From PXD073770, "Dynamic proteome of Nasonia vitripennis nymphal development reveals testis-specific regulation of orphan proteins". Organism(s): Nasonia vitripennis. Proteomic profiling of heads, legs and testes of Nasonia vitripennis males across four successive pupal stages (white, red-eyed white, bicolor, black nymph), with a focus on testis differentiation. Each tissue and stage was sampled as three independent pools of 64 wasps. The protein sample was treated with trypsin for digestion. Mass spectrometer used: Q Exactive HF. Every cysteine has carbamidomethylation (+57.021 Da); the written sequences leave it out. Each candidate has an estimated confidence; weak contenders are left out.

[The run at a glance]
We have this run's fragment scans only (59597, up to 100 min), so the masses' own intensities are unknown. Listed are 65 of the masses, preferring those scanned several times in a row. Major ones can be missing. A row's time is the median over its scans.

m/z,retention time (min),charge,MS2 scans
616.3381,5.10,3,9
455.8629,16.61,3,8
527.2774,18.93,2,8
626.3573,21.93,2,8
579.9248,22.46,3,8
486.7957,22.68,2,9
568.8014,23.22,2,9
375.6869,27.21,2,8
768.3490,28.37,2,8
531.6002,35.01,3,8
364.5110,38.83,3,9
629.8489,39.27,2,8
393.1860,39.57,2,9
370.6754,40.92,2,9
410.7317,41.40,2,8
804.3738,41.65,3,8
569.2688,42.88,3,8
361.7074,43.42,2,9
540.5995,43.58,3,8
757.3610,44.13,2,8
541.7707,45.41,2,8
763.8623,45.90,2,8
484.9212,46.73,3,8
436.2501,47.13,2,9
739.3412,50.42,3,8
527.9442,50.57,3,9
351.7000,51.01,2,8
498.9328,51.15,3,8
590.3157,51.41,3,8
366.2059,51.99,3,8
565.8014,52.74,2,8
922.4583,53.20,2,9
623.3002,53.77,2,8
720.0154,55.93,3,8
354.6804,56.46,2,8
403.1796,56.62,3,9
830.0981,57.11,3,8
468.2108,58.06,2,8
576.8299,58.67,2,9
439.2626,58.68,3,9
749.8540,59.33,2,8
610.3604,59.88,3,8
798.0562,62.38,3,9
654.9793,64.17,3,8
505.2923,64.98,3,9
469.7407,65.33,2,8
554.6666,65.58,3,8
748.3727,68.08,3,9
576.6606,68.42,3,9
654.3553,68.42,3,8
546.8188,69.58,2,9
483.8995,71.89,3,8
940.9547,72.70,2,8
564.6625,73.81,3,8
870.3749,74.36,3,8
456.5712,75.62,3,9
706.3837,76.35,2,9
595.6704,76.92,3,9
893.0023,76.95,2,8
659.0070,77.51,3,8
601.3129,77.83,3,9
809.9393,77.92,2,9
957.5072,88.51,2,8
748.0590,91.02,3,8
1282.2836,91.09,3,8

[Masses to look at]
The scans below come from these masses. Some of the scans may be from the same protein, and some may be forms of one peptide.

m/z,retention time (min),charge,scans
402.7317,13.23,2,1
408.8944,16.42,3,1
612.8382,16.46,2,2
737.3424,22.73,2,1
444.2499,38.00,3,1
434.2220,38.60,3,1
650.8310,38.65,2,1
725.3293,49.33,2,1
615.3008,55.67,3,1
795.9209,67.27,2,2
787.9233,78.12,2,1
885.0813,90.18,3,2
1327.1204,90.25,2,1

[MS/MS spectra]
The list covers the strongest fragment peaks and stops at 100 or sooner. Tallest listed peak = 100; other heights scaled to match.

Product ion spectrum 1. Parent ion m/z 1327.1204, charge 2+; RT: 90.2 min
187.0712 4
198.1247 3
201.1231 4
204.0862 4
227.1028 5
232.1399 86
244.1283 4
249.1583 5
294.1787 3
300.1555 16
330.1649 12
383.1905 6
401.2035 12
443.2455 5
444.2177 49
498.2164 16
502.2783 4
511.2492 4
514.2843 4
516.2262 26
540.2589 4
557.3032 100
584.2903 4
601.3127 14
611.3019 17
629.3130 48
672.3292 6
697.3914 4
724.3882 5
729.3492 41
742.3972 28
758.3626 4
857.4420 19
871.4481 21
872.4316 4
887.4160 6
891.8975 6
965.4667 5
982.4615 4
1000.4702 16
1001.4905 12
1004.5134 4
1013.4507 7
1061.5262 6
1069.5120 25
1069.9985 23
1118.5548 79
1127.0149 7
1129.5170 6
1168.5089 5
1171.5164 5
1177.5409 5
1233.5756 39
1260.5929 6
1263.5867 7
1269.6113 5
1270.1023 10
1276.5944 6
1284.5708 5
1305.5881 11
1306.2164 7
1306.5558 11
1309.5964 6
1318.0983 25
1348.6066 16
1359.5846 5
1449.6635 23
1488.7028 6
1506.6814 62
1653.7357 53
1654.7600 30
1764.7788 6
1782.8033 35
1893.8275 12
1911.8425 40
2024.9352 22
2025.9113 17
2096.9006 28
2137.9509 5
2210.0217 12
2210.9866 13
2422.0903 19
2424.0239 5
Suggested sequence: DALTDLLEEFGTDDGGFKGDLPDGR
Chance of being right: 99%
Competing matches: none found
Annotation:
mz,ion
187.07,b2
232.14,y2
300.16,b3
330.16,int LTD
383.19,b4-H2O
401.20,b4
444.22,y4
498.22,b5-H2O
516.23,b5
557.30,y5
611.30,b6-H2O
629.31,b6
672.33,y6
724.39,b7-H2O
729.35,y7
742.40,b7
857.44,y8
871.45,b8
891.90,y17++
982.46,b9-H2O
1000.47,b9
1004.51,y9
1061.53,y10
1069.51,y20++
1118.55,y11
1127.01,y21++
1177.54,y22++
1233.58,y12
1260.59,y24-H2O++
1269.61,y24++
1270.10,y24++ iso1
1318.10,prec-H2O++
1348.61,y13
1449.66,y14
1506.68,y15
1653.74,y16
1764.78,y17-H2O
1782.80,y17
1893.83,y18-H2O
1911.84,y18
2024.94,y19
2096.90,b20
2210.02,b21
2422.09,b23

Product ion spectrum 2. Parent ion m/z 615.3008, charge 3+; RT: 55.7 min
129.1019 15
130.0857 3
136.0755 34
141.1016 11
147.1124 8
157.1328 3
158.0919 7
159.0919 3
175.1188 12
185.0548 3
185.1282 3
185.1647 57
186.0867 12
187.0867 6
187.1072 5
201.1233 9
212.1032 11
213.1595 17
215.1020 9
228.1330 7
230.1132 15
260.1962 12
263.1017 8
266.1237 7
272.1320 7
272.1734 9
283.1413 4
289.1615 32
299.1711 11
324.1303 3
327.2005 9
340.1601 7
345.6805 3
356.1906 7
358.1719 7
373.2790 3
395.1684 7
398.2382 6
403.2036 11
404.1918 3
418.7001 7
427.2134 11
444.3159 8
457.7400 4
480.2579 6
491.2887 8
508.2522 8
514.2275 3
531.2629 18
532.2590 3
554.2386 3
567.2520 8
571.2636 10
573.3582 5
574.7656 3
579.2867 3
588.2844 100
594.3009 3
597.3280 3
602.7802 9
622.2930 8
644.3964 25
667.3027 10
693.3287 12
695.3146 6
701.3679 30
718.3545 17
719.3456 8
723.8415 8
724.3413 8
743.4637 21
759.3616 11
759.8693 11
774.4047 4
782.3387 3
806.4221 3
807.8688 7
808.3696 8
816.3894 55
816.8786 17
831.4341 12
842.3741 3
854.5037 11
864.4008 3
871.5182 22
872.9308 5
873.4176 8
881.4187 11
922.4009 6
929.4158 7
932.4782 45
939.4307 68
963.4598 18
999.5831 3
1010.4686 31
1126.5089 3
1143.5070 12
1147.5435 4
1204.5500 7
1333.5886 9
Suggested sequence: VDNKNFYFDIGQNNR
Chance of being right: 90%
Competing matches: none found
Annotation:
mz,ion
136.08,Y immonium
158.09,y1-NH3
175.12,y1
187.11,a2
215.10,b2
272.13,y2-NH3
289.16,y2
299.17,int IGQ
358.17,int DNK
403.20,y3
531.26,y4
571.26,y5-NH3
588.28,y5
701.37,y6
718.35,b6
816.39,y7
881.42,b7
963.46,y8
1010.47,b8-H2O
1143.51,b9
Apparently also in the isolation window: VLNAIEGHAPFQYDNR, charge 3, m/z 615.31; its peaks: b2 213.16, b3 327.20, b4 398.24, y4 567.25, y5 695.31, y6 842.37, y7 939.43, y10 1204.55, y11 1333.59

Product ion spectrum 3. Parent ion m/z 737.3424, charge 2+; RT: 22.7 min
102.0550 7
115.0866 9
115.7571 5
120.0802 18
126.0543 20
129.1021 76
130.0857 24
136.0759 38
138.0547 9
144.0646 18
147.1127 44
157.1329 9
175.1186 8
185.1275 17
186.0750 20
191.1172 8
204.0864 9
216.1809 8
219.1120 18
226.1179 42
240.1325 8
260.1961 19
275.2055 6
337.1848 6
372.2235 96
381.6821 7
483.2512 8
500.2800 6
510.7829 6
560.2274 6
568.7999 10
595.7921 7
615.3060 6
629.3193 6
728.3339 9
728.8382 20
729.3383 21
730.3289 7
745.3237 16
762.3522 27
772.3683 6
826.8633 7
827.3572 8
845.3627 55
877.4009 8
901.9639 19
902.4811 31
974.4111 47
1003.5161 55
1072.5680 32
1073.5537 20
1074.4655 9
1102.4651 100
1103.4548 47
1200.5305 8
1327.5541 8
Suggested sequence: [Acetyl]-SDRESLDEQPQK
Chance of being right: 99%
Competing matches: none found
Annotation:
mz,ion
102.06,a1
129.10,y1-H2O
130.09,y1-NH3
147.11,y1
372.22,y3
483.25,y4-NH3
500.28,y4
615.31,y10++
629.32,y5
728.33,prec-H2O++
728.84,prec-NH3++
729.34,prec-NH3++ iso1
730.33,b6
827.36,b7-H2O
845.36,b7
974.41,b8
1074.47,a9
1102.47,b9
1327.55,b11

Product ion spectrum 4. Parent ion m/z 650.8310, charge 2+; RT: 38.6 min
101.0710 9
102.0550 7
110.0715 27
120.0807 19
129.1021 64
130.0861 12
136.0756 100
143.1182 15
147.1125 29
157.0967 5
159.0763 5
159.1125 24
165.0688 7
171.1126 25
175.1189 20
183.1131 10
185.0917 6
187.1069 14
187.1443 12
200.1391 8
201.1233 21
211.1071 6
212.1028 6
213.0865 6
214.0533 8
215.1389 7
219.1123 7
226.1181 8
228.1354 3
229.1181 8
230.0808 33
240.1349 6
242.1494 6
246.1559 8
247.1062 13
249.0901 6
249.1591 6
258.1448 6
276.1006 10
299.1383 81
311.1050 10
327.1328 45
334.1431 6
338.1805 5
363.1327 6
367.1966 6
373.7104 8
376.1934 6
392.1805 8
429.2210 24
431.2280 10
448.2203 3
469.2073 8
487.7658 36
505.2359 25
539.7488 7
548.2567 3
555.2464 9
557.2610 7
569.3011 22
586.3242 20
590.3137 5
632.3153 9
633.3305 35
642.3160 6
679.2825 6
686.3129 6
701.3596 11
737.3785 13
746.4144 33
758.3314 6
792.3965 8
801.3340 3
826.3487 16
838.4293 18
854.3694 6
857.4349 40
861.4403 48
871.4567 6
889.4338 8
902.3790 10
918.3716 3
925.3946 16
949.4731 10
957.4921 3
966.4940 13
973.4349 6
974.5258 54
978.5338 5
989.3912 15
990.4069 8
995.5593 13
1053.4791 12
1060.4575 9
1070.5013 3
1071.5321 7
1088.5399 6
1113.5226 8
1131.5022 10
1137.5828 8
Suggested sequence: YYLDLKENSR
Chance of being right: 99%
Competing matches: none found
Annotation:
mz,ion
102.06,E immonium
136.08,Y immonium
175.12,y1
299.14,a2
327.13,b2
373.71,y6++
376.19,y3
392.18,int YLD
431.23,y7++
487.77,y8++
505.24,y4
555.25,b4
569.30,y9++
633.33,y5
642.32,prec-NH3++
746.41,y6
861.44,y7
957.49,y8-NH3
974.53,y8
1137.58,y9

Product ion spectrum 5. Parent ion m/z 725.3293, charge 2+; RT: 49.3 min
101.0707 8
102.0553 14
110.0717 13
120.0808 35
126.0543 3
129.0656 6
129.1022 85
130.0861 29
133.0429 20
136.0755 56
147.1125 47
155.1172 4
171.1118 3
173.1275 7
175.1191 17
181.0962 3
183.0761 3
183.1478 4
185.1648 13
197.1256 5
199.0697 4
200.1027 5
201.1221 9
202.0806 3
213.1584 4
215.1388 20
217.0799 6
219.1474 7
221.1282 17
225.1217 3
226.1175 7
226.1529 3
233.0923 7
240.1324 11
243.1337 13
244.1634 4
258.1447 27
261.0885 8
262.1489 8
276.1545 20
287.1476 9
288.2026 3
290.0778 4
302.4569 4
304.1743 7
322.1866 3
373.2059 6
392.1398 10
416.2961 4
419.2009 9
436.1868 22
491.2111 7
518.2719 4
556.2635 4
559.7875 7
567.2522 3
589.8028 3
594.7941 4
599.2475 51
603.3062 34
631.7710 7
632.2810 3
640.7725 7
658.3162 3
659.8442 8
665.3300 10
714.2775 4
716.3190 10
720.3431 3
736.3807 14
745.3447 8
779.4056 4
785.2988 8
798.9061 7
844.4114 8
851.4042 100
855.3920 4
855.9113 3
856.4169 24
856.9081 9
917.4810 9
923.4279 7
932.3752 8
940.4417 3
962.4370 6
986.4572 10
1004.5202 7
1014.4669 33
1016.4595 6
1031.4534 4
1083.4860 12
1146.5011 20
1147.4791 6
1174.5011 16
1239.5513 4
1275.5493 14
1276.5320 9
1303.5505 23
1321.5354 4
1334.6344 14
Suggested sequence: FRDVFADYCEK
Chance of being right: 99%
Competing matches: none found
Annotation:
mz,ion
102.06,E immonium
120.08,F immonium
129.10,y1-H2O
130.09,y1-NH3
133.04,C(cam) immonium
136.08,Y immonium
147.11,y1
258.14,y2-H2O
276.15,y2
287.15,b2-NH3
290.08,int CE
304.17,b2
419.20,b3
436.19,y3
518.27,b4
599.25,y4
665.33,b5
714.28,y5
716.32,prec-H2O++
736.38,b6
785.30,y6
851.40,b7
932.38,y7
1014.47,b8
1031.45,y8
1146.50,a9
1174.50,b9
1275.55,a10
1303.55,b10

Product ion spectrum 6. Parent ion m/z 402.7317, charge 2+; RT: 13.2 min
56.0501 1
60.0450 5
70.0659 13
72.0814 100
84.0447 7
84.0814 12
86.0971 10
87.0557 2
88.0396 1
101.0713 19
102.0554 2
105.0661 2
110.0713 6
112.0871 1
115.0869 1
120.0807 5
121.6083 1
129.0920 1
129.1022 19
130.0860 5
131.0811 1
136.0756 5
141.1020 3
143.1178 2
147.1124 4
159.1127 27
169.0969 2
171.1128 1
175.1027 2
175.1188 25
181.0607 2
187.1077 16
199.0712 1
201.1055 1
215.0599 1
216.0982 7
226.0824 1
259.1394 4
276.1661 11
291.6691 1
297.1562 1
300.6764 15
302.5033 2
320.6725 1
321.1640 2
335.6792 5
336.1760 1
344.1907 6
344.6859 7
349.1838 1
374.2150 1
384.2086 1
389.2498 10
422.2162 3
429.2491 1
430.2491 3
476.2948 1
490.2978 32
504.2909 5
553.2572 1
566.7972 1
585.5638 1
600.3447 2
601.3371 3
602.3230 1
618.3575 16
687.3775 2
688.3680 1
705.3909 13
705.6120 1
Suggested sequence: VSQTITR
Chance of being right: 99%
Competing matches: none found
Annotation:
mz,ion
60.05,S immonium
72.08,V immonium
84.04,Q-NH3 immonium
86.10,L/I immonium
101.07,Q immonium
112.09,R-NH3 immonium
159.11,a2
169.10,b2-H2O
175.12,y1
187.11,b2
216.10,int SQ
259.14,y2-NH3
276.17,y2
297.16,b3-H2O
300.68,y5-H2O++
344.19,y6-H2O++
344.69,y6-NH3++
389.25,y3
490.30,y4
600.34,y5-H2O
618.36,y5
687.38,y6-H2O
688.37,y6-NH3
705.39,y6

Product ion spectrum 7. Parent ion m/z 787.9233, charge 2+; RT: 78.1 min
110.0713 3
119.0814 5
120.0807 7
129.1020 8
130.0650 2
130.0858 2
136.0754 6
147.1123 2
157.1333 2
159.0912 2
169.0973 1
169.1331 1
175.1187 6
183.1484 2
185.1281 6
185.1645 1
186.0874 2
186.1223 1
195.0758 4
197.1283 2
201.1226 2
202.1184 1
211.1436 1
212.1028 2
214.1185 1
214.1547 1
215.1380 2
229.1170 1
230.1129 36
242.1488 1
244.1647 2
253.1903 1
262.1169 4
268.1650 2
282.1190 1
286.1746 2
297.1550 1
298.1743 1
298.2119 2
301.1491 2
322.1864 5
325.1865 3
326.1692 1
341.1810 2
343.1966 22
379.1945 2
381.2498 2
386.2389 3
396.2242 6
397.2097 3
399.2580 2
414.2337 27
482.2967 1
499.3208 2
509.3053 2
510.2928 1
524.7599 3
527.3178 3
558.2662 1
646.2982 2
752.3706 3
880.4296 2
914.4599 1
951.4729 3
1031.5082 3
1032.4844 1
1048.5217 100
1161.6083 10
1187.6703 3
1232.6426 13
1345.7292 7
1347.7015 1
Suggested sequence: TQIAIPAQGMIEFR
Chance of being right: 99%
Competing matches: none found
Annotation:
mz,ion
120.08,F immonium
157.13,int IA-CO
169.10,int PA
175.12,y1
183.15,int IP-CO
185.13,int IA
186.09,int QG
202.12,a2
211.14,int IP
212.10,b2-H2O
214.15,int QI-CO
230.11,b2
242.15,int QI
297.16,int PAQ
298.21,int IAI
322.19,y2
325.19,b3-H2O
326.17,b3-NH3
343.20,b3
386.24,a4
396.22,b4-H2O
397.21,b4-NH3
414.23,b4
499.32,a5
509.31,b5-H2O
510.29,b5-NH3
524.76,y9++
527.32,b5
752.37,y6
880.43,y7
951.47,y8
1048.52,y9
1161.61,y10
1232.64,y11
1345.73,y12

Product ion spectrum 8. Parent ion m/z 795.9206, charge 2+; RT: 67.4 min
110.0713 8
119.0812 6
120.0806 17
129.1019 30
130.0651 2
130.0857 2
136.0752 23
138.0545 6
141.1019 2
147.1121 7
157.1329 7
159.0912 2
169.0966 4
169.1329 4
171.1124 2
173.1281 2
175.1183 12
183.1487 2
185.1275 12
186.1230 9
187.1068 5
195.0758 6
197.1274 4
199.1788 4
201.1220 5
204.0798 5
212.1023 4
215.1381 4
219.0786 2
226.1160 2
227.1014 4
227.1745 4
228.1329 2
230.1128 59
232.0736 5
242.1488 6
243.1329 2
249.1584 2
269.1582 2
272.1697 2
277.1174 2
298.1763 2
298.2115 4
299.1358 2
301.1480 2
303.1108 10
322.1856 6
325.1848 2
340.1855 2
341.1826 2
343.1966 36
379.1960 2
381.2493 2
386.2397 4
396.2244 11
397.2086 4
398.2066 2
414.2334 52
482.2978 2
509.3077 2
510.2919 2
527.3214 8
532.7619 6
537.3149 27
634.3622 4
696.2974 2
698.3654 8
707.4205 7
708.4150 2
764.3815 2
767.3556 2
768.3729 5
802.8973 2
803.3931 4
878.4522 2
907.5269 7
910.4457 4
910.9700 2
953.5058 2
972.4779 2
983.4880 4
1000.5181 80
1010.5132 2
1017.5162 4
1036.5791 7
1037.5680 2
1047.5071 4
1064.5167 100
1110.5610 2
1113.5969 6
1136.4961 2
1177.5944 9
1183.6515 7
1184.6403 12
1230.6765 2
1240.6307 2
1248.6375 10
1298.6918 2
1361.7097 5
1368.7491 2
Compared with scan 7, the neutral mass is about 15.99 Da heavier. Shared peaks include scan 7's b2, b3, b4, b5, y1 and y2. Shifted by that mass, divided by the ion's charge: that scan's y6 to 768.37, y9 to 1064.52, y9++ to 532.76, y10 to 1177.59, y11 to 1248.64.
Suggested sequence: TQIAIPAQGM[Oxidation]IEFR
Chance of being right: 99%
Competing matches: none found
Annotation:
mz,ion
120.08,F immonium
141.10,int PA-CO
157.13,int IA-CO
169.10,int PA
175.12,y1
185.13,int IA
212.10,b2-H2O
215.14,int IE-CO
230.11,b2
242.15,int QI
243.13,int IE
277.12,int EF
298.21,int IAI
322.19,y2
325.18,b3-H2O
343.20,b3
386.24,a4
396.22,b4-H2O
397.21,b4-NH3
414.23,b4
509.31,b5-H2O
510.29,b5-NH3
527.32,b5
532.76,y9++
768.37,y6
1000.52,y9-CH4SO
1064.52,y9
1113.60,y10-CH4SO
1177.59,y10
1184.64,y11-CH4SO
1248.64,y11
1361.71,y12

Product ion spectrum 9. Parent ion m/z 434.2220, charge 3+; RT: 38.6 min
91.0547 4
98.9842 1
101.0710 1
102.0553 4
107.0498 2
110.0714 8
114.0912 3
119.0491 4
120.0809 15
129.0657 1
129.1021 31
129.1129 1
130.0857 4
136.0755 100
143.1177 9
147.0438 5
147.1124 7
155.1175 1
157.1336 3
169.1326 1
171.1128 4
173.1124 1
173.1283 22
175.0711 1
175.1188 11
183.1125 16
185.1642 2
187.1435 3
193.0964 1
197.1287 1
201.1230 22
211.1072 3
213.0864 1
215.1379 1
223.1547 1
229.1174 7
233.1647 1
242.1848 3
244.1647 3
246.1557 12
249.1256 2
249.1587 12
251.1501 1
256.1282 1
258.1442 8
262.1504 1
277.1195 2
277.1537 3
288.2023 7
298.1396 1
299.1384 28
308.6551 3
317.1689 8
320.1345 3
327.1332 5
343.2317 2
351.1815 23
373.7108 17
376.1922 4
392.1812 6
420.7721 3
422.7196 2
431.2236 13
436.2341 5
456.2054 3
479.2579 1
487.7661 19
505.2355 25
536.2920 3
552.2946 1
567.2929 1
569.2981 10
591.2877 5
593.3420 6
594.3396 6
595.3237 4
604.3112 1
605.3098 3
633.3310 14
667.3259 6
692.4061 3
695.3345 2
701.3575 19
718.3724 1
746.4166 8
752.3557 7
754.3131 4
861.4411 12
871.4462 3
The same neutral mass as scan 4, at another charge and at about the same time. Recurring here: that scan's y4, y5, y6, y6++, y7, y7++, y8++ and y9++.
Suggested sequence: YYLDLKENSR
Chance of being right: 99%
Competing matches: none found
Annotation:
mz,ion
102.06,E immonium
129.11,R immonium
136.08,Y immonium
175.12,y1
201.12,int LD-CO
229.12,int LD
242.18,int LK
249.16,int YL-CO
258.14,int KE
262.15,y2
277.15,int YL
299.14,a2
308.66,y5-NH3++
317.17,y5++
327.13,b2
373.71,y6++
376.19,y3
392.18,int YLD
431.22,y7++
479.26,y8-NH3++
487.77,y8++
505.24,y4
569.30,y9++
633.33,y5
746.42,y6
861.44,y7

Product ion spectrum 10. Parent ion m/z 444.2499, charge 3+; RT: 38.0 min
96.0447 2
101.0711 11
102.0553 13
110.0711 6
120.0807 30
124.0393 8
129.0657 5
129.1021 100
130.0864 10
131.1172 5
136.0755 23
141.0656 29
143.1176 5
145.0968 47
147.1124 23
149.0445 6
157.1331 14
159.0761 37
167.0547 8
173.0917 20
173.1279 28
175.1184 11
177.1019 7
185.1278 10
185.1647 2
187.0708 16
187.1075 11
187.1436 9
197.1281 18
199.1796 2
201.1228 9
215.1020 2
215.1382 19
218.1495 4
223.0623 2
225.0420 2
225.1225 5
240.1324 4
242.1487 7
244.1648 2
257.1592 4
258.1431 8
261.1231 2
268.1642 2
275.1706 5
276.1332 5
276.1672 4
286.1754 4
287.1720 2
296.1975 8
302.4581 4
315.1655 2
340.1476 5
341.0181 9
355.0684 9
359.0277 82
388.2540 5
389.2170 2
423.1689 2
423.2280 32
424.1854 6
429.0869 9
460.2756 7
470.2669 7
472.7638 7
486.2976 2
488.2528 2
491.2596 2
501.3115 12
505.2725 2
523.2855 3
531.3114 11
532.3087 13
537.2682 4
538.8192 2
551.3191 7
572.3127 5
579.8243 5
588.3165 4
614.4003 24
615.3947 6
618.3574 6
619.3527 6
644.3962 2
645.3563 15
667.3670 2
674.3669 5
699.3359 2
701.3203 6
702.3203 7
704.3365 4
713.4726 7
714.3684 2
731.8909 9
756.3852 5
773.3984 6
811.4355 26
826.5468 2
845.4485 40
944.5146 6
Suggested sequence: TAITVPEKSWAK
Chance of being right: 99%
Competing matches: none found
Annotation:
mz,ion
102.06,E immonium
129.10,y1-H2O
130.09,y1-NH3
145.10,a2
147.11,y1
173.09,b2
201.12,y2-NH3
218.15,y2
268.16,b3-H2O
286.18,b3
423.23,y7++
472.76,y8++
491.26,y4
523.29,y9++
579.82,y10++
619.35,y5
845.45,y7
944.51,y8

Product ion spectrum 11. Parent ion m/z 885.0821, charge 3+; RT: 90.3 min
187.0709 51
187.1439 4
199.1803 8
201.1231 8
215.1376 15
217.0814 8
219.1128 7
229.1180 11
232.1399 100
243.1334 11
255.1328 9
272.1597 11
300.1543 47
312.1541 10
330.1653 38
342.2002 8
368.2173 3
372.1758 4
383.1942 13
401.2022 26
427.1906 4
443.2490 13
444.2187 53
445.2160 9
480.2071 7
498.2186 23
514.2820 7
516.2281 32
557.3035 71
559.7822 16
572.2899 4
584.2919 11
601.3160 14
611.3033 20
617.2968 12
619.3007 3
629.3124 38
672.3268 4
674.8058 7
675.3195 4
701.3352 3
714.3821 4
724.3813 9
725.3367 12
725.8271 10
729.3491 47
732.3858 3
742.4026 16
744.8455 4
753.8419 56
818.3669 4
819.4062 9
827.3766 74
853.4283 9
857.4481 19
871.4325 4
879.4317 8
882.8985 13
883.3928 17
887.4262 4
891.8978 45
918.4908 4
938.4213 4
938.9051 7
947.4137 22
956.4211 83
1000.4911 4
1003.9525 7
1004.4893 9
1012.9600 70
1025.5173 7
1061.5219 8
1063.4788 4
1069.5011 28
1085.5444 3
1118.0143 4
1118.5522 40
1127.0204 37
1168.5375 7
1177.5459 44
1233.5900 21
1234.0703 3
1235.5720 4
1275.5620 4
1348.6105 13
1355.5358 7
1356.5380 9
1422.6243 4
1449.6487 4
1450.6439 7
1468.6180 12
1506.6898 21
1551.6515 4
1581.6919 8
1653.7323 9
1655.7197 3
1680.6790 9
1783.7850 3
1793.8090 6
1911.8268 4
Same neutral mass as scan 1, in a different charge state and at about the same time. Shared peaks include that scan's y14, y15, y16, y17++, y18, y20++, y21++ and y22++.
Suggested sequence: DALTDLLEEFGTDDGGFKGDLPDGR
Chance of being right: 99%
Competing matches: none found
Annotation:
mz,ion
187.07,b2
187.14,int LT-CO
201.12,int DL-CO
215.14,int LT
217.08,int TD
229.12,int DL
232.14,y2
243.13,int LE
272.16,a3
300.15,b3
312.15,int LTD-H2O
330.17,int LTD
342.20,int DLL
372.18,int LEE
383.19,b4-H2O
401.20,b4
427.19,y4-NH3
443.25,int LTDL
444.22,y4
498.22,b5-H2O
516.23,b5
557.30,y5
559.78,y11++
601.32,a6
611.30,b6-H2O
617.30,y12++
629.31,b6
672.33,y6
674.81,y13++
724.38,b7-H2O
725.34,y14++
729.35,y7
742.40,b7
744.85,y15-H2O++
753.84,y15++
818.37,y16-H2O++
827.38,y16++
853.43,b8-H2O
857.45,y8
871.43,b8
882.90,y17-H2O++
883.39,y17-NH3++
891.90,y17++
947.41,y18-H2O++
956.42,y18++
1000.49,b9
1003.95,y19-H2O++
1012.96,y19++
1061.52,y10
1069.50,y20++
1118.01,y21-H2O++
1118.55,y11
1127.02,y21++
1168.54,y22-H2O++
1177.55,y22++
1233.59,y12
1234.07,y23++
1348.61,y13
1449.65,y14
1450.64,y14 iso1
1506.69,y15
1653.73,y16
1911.83,y18

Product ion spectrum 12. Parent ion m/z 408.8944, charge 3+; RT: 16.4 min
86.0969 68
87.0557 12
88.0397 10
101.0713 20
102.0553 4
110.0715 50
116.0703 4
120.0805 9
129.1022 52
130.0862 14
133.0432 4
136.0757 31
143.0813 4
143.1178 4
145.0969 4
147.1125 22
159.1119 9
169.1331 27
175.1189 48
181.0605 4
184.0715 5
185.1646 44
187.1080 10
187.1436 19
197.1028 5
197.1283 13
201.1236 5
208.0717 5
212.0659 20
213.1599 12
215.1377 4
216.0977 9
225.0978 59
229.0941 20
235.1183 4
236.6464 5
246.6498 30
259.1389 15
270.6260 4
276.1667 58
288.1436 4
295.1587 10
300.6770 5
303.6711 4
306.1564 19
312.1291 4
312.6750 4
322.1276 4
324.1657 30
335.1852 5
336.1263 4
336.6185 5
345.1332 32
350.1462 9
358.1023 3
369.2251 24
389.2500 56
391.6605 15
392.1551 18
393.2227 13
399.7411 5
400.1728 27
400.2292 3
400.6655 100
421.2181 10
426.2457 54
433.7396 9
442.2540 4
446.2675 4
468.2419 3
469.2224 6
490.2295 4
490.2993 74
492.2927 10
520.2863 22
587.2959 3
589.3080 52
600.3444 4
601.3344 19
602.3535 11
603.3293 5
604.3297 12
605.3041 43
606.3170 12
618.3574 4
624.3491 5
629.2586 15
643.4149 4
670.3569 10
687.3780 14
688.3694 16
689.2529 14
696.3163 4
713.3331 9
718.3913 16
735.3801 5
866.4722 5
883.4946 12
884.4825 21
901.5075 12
Compared with scan 6, this peptide measures about 420.21 Da heavier. The peaks in common include that scan's b2, y1, y2, y3, y4 and y5.
Suggested sequence: VSHPVSQTITR
Chance of being right: 99%
Competing matches: none found
Annotation:
mz,ion
86.10,L/I immonium
101.07,Q immonium
110.07,H immonium
159.11,a2
175.12,y1
187.11,b2
236.65,y4-H2O++
259.14,y2-NH3
276.17,y2
295.16,b6-H2O++
300.68,y5-H2O++
306.16,b3-H2O
324.17,b3
389.25,y3
393.22,a4
421.22,b4
442.25,y8-H2O++
490.30,y4
492.29,a5
520.29,b5
589.31,b6-H2O
600.34,y5-H2O
601.33,y5-NH3
618.36,y5
687.38,y6-H2O
688.37,y6-NH3
735.38,b7
883.49,y8-H2O
884.48,y8-NH3
901.51,y8

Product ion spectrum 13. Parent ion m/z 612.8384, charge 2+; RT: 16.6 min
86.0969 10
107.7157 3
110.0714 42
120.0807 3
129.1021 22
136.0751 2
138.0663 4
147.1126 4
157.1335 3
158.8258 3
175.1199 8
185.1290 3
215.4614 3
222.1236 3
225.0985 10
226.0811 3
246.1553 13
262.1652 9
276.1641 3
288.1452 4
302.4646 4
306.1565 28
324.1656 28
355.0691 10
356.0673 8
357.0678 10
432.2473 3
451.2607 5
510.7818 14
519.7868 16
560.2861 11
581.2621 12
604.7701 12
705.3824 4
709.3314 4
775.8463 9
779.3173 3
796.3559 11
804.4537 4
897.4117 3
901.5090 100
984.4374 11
Same neutral mass as scan 12, at another charge and at about the same time. Shared peaks include that scan's b3, y1, y2 and y8.
Suggested sequence: VSHPVSQTITR
Chance of being right: 99%
Competing matches: none found
Annotation:
mz,ion
86.10,L/I immonium
110.07,H immonium
175.12,y1
225.10,int SH
276.16,y2
306.16,b3-H2O
324.17,b3
451.26,y8++
510.78,y9-H2O++
519.79,y9++
705.38,y6
804.45,y7
901.51,y8

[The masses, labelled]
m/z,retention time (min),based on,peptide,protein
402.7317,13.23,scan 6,VSQTITR,Transcriptional activator protein Pur-beta (A0A7M7H5A8)
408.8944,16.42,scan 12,VSHPVSQTITR,Transcriptional activator protein Pur-beta (A0A7M7H5A8)
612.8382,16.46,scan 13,VSHPVSQTITR,Transcriptional activator protein Pur-beta (A0A7M7H5A8)
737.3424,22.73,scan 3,[Acetyl]-SDRESLDEQPQK,Transcriptional activator protein Pur-beta (A0A7M7H5A8)
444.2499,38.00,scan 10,TAITVPEKSWAK,Transcriptional activator protein Pur-beta (A0A7M7H5A8)
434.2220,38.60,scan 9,YYLDLKENSR,Transcriptional activator protein Pur-beta (A0A7M7H5A8)
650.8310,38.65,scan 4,YYLDLKENSR,Transcriptional activator protein Pur-beta (A0A7M7H5A8)
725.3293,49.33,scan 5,FRDVFADYCEK,Transcriptional activator protein Pur-beta (A0A7M7H5A8)
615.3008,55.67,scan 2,VDNKNFYFDIGQNNR,Transcriptional activator protein Pur-beta (A0A7M7H5A8)
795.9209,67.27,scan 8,TQIAIPAQGM[Oxidation]IEFR,Transcriptional activator protein Pur-beta (A0A7M7H5A8)
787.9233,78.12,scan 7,TQIAIPAQGMIEFR,Transcriptional activator protein Pur-beta (A0A7M7H5A8)
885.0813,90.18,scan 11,DALTDLLEEFGTDDGGFKGDLPDGR,Transcriptional activator protein Pur-beta (A0A7M7H5A8)
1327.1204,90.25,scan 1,DALTDLLEEFGTDDGGFKGDLPDGR,Transcriptional activator protein Pur-beta (A0A7M7H5A8)

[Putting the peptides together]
- Scans 1, 2, 3, 4, 5, 6, 7, 8, 9, 10, 11, 12 and 13: 9 peptides of Transcriptional activator protein Pur-beta (100117729, A0A7M7H5A8). These scans cover residues 2-13, 129-138, 144-154, 159-197, 201-215 and 230-252 of its 328 residues.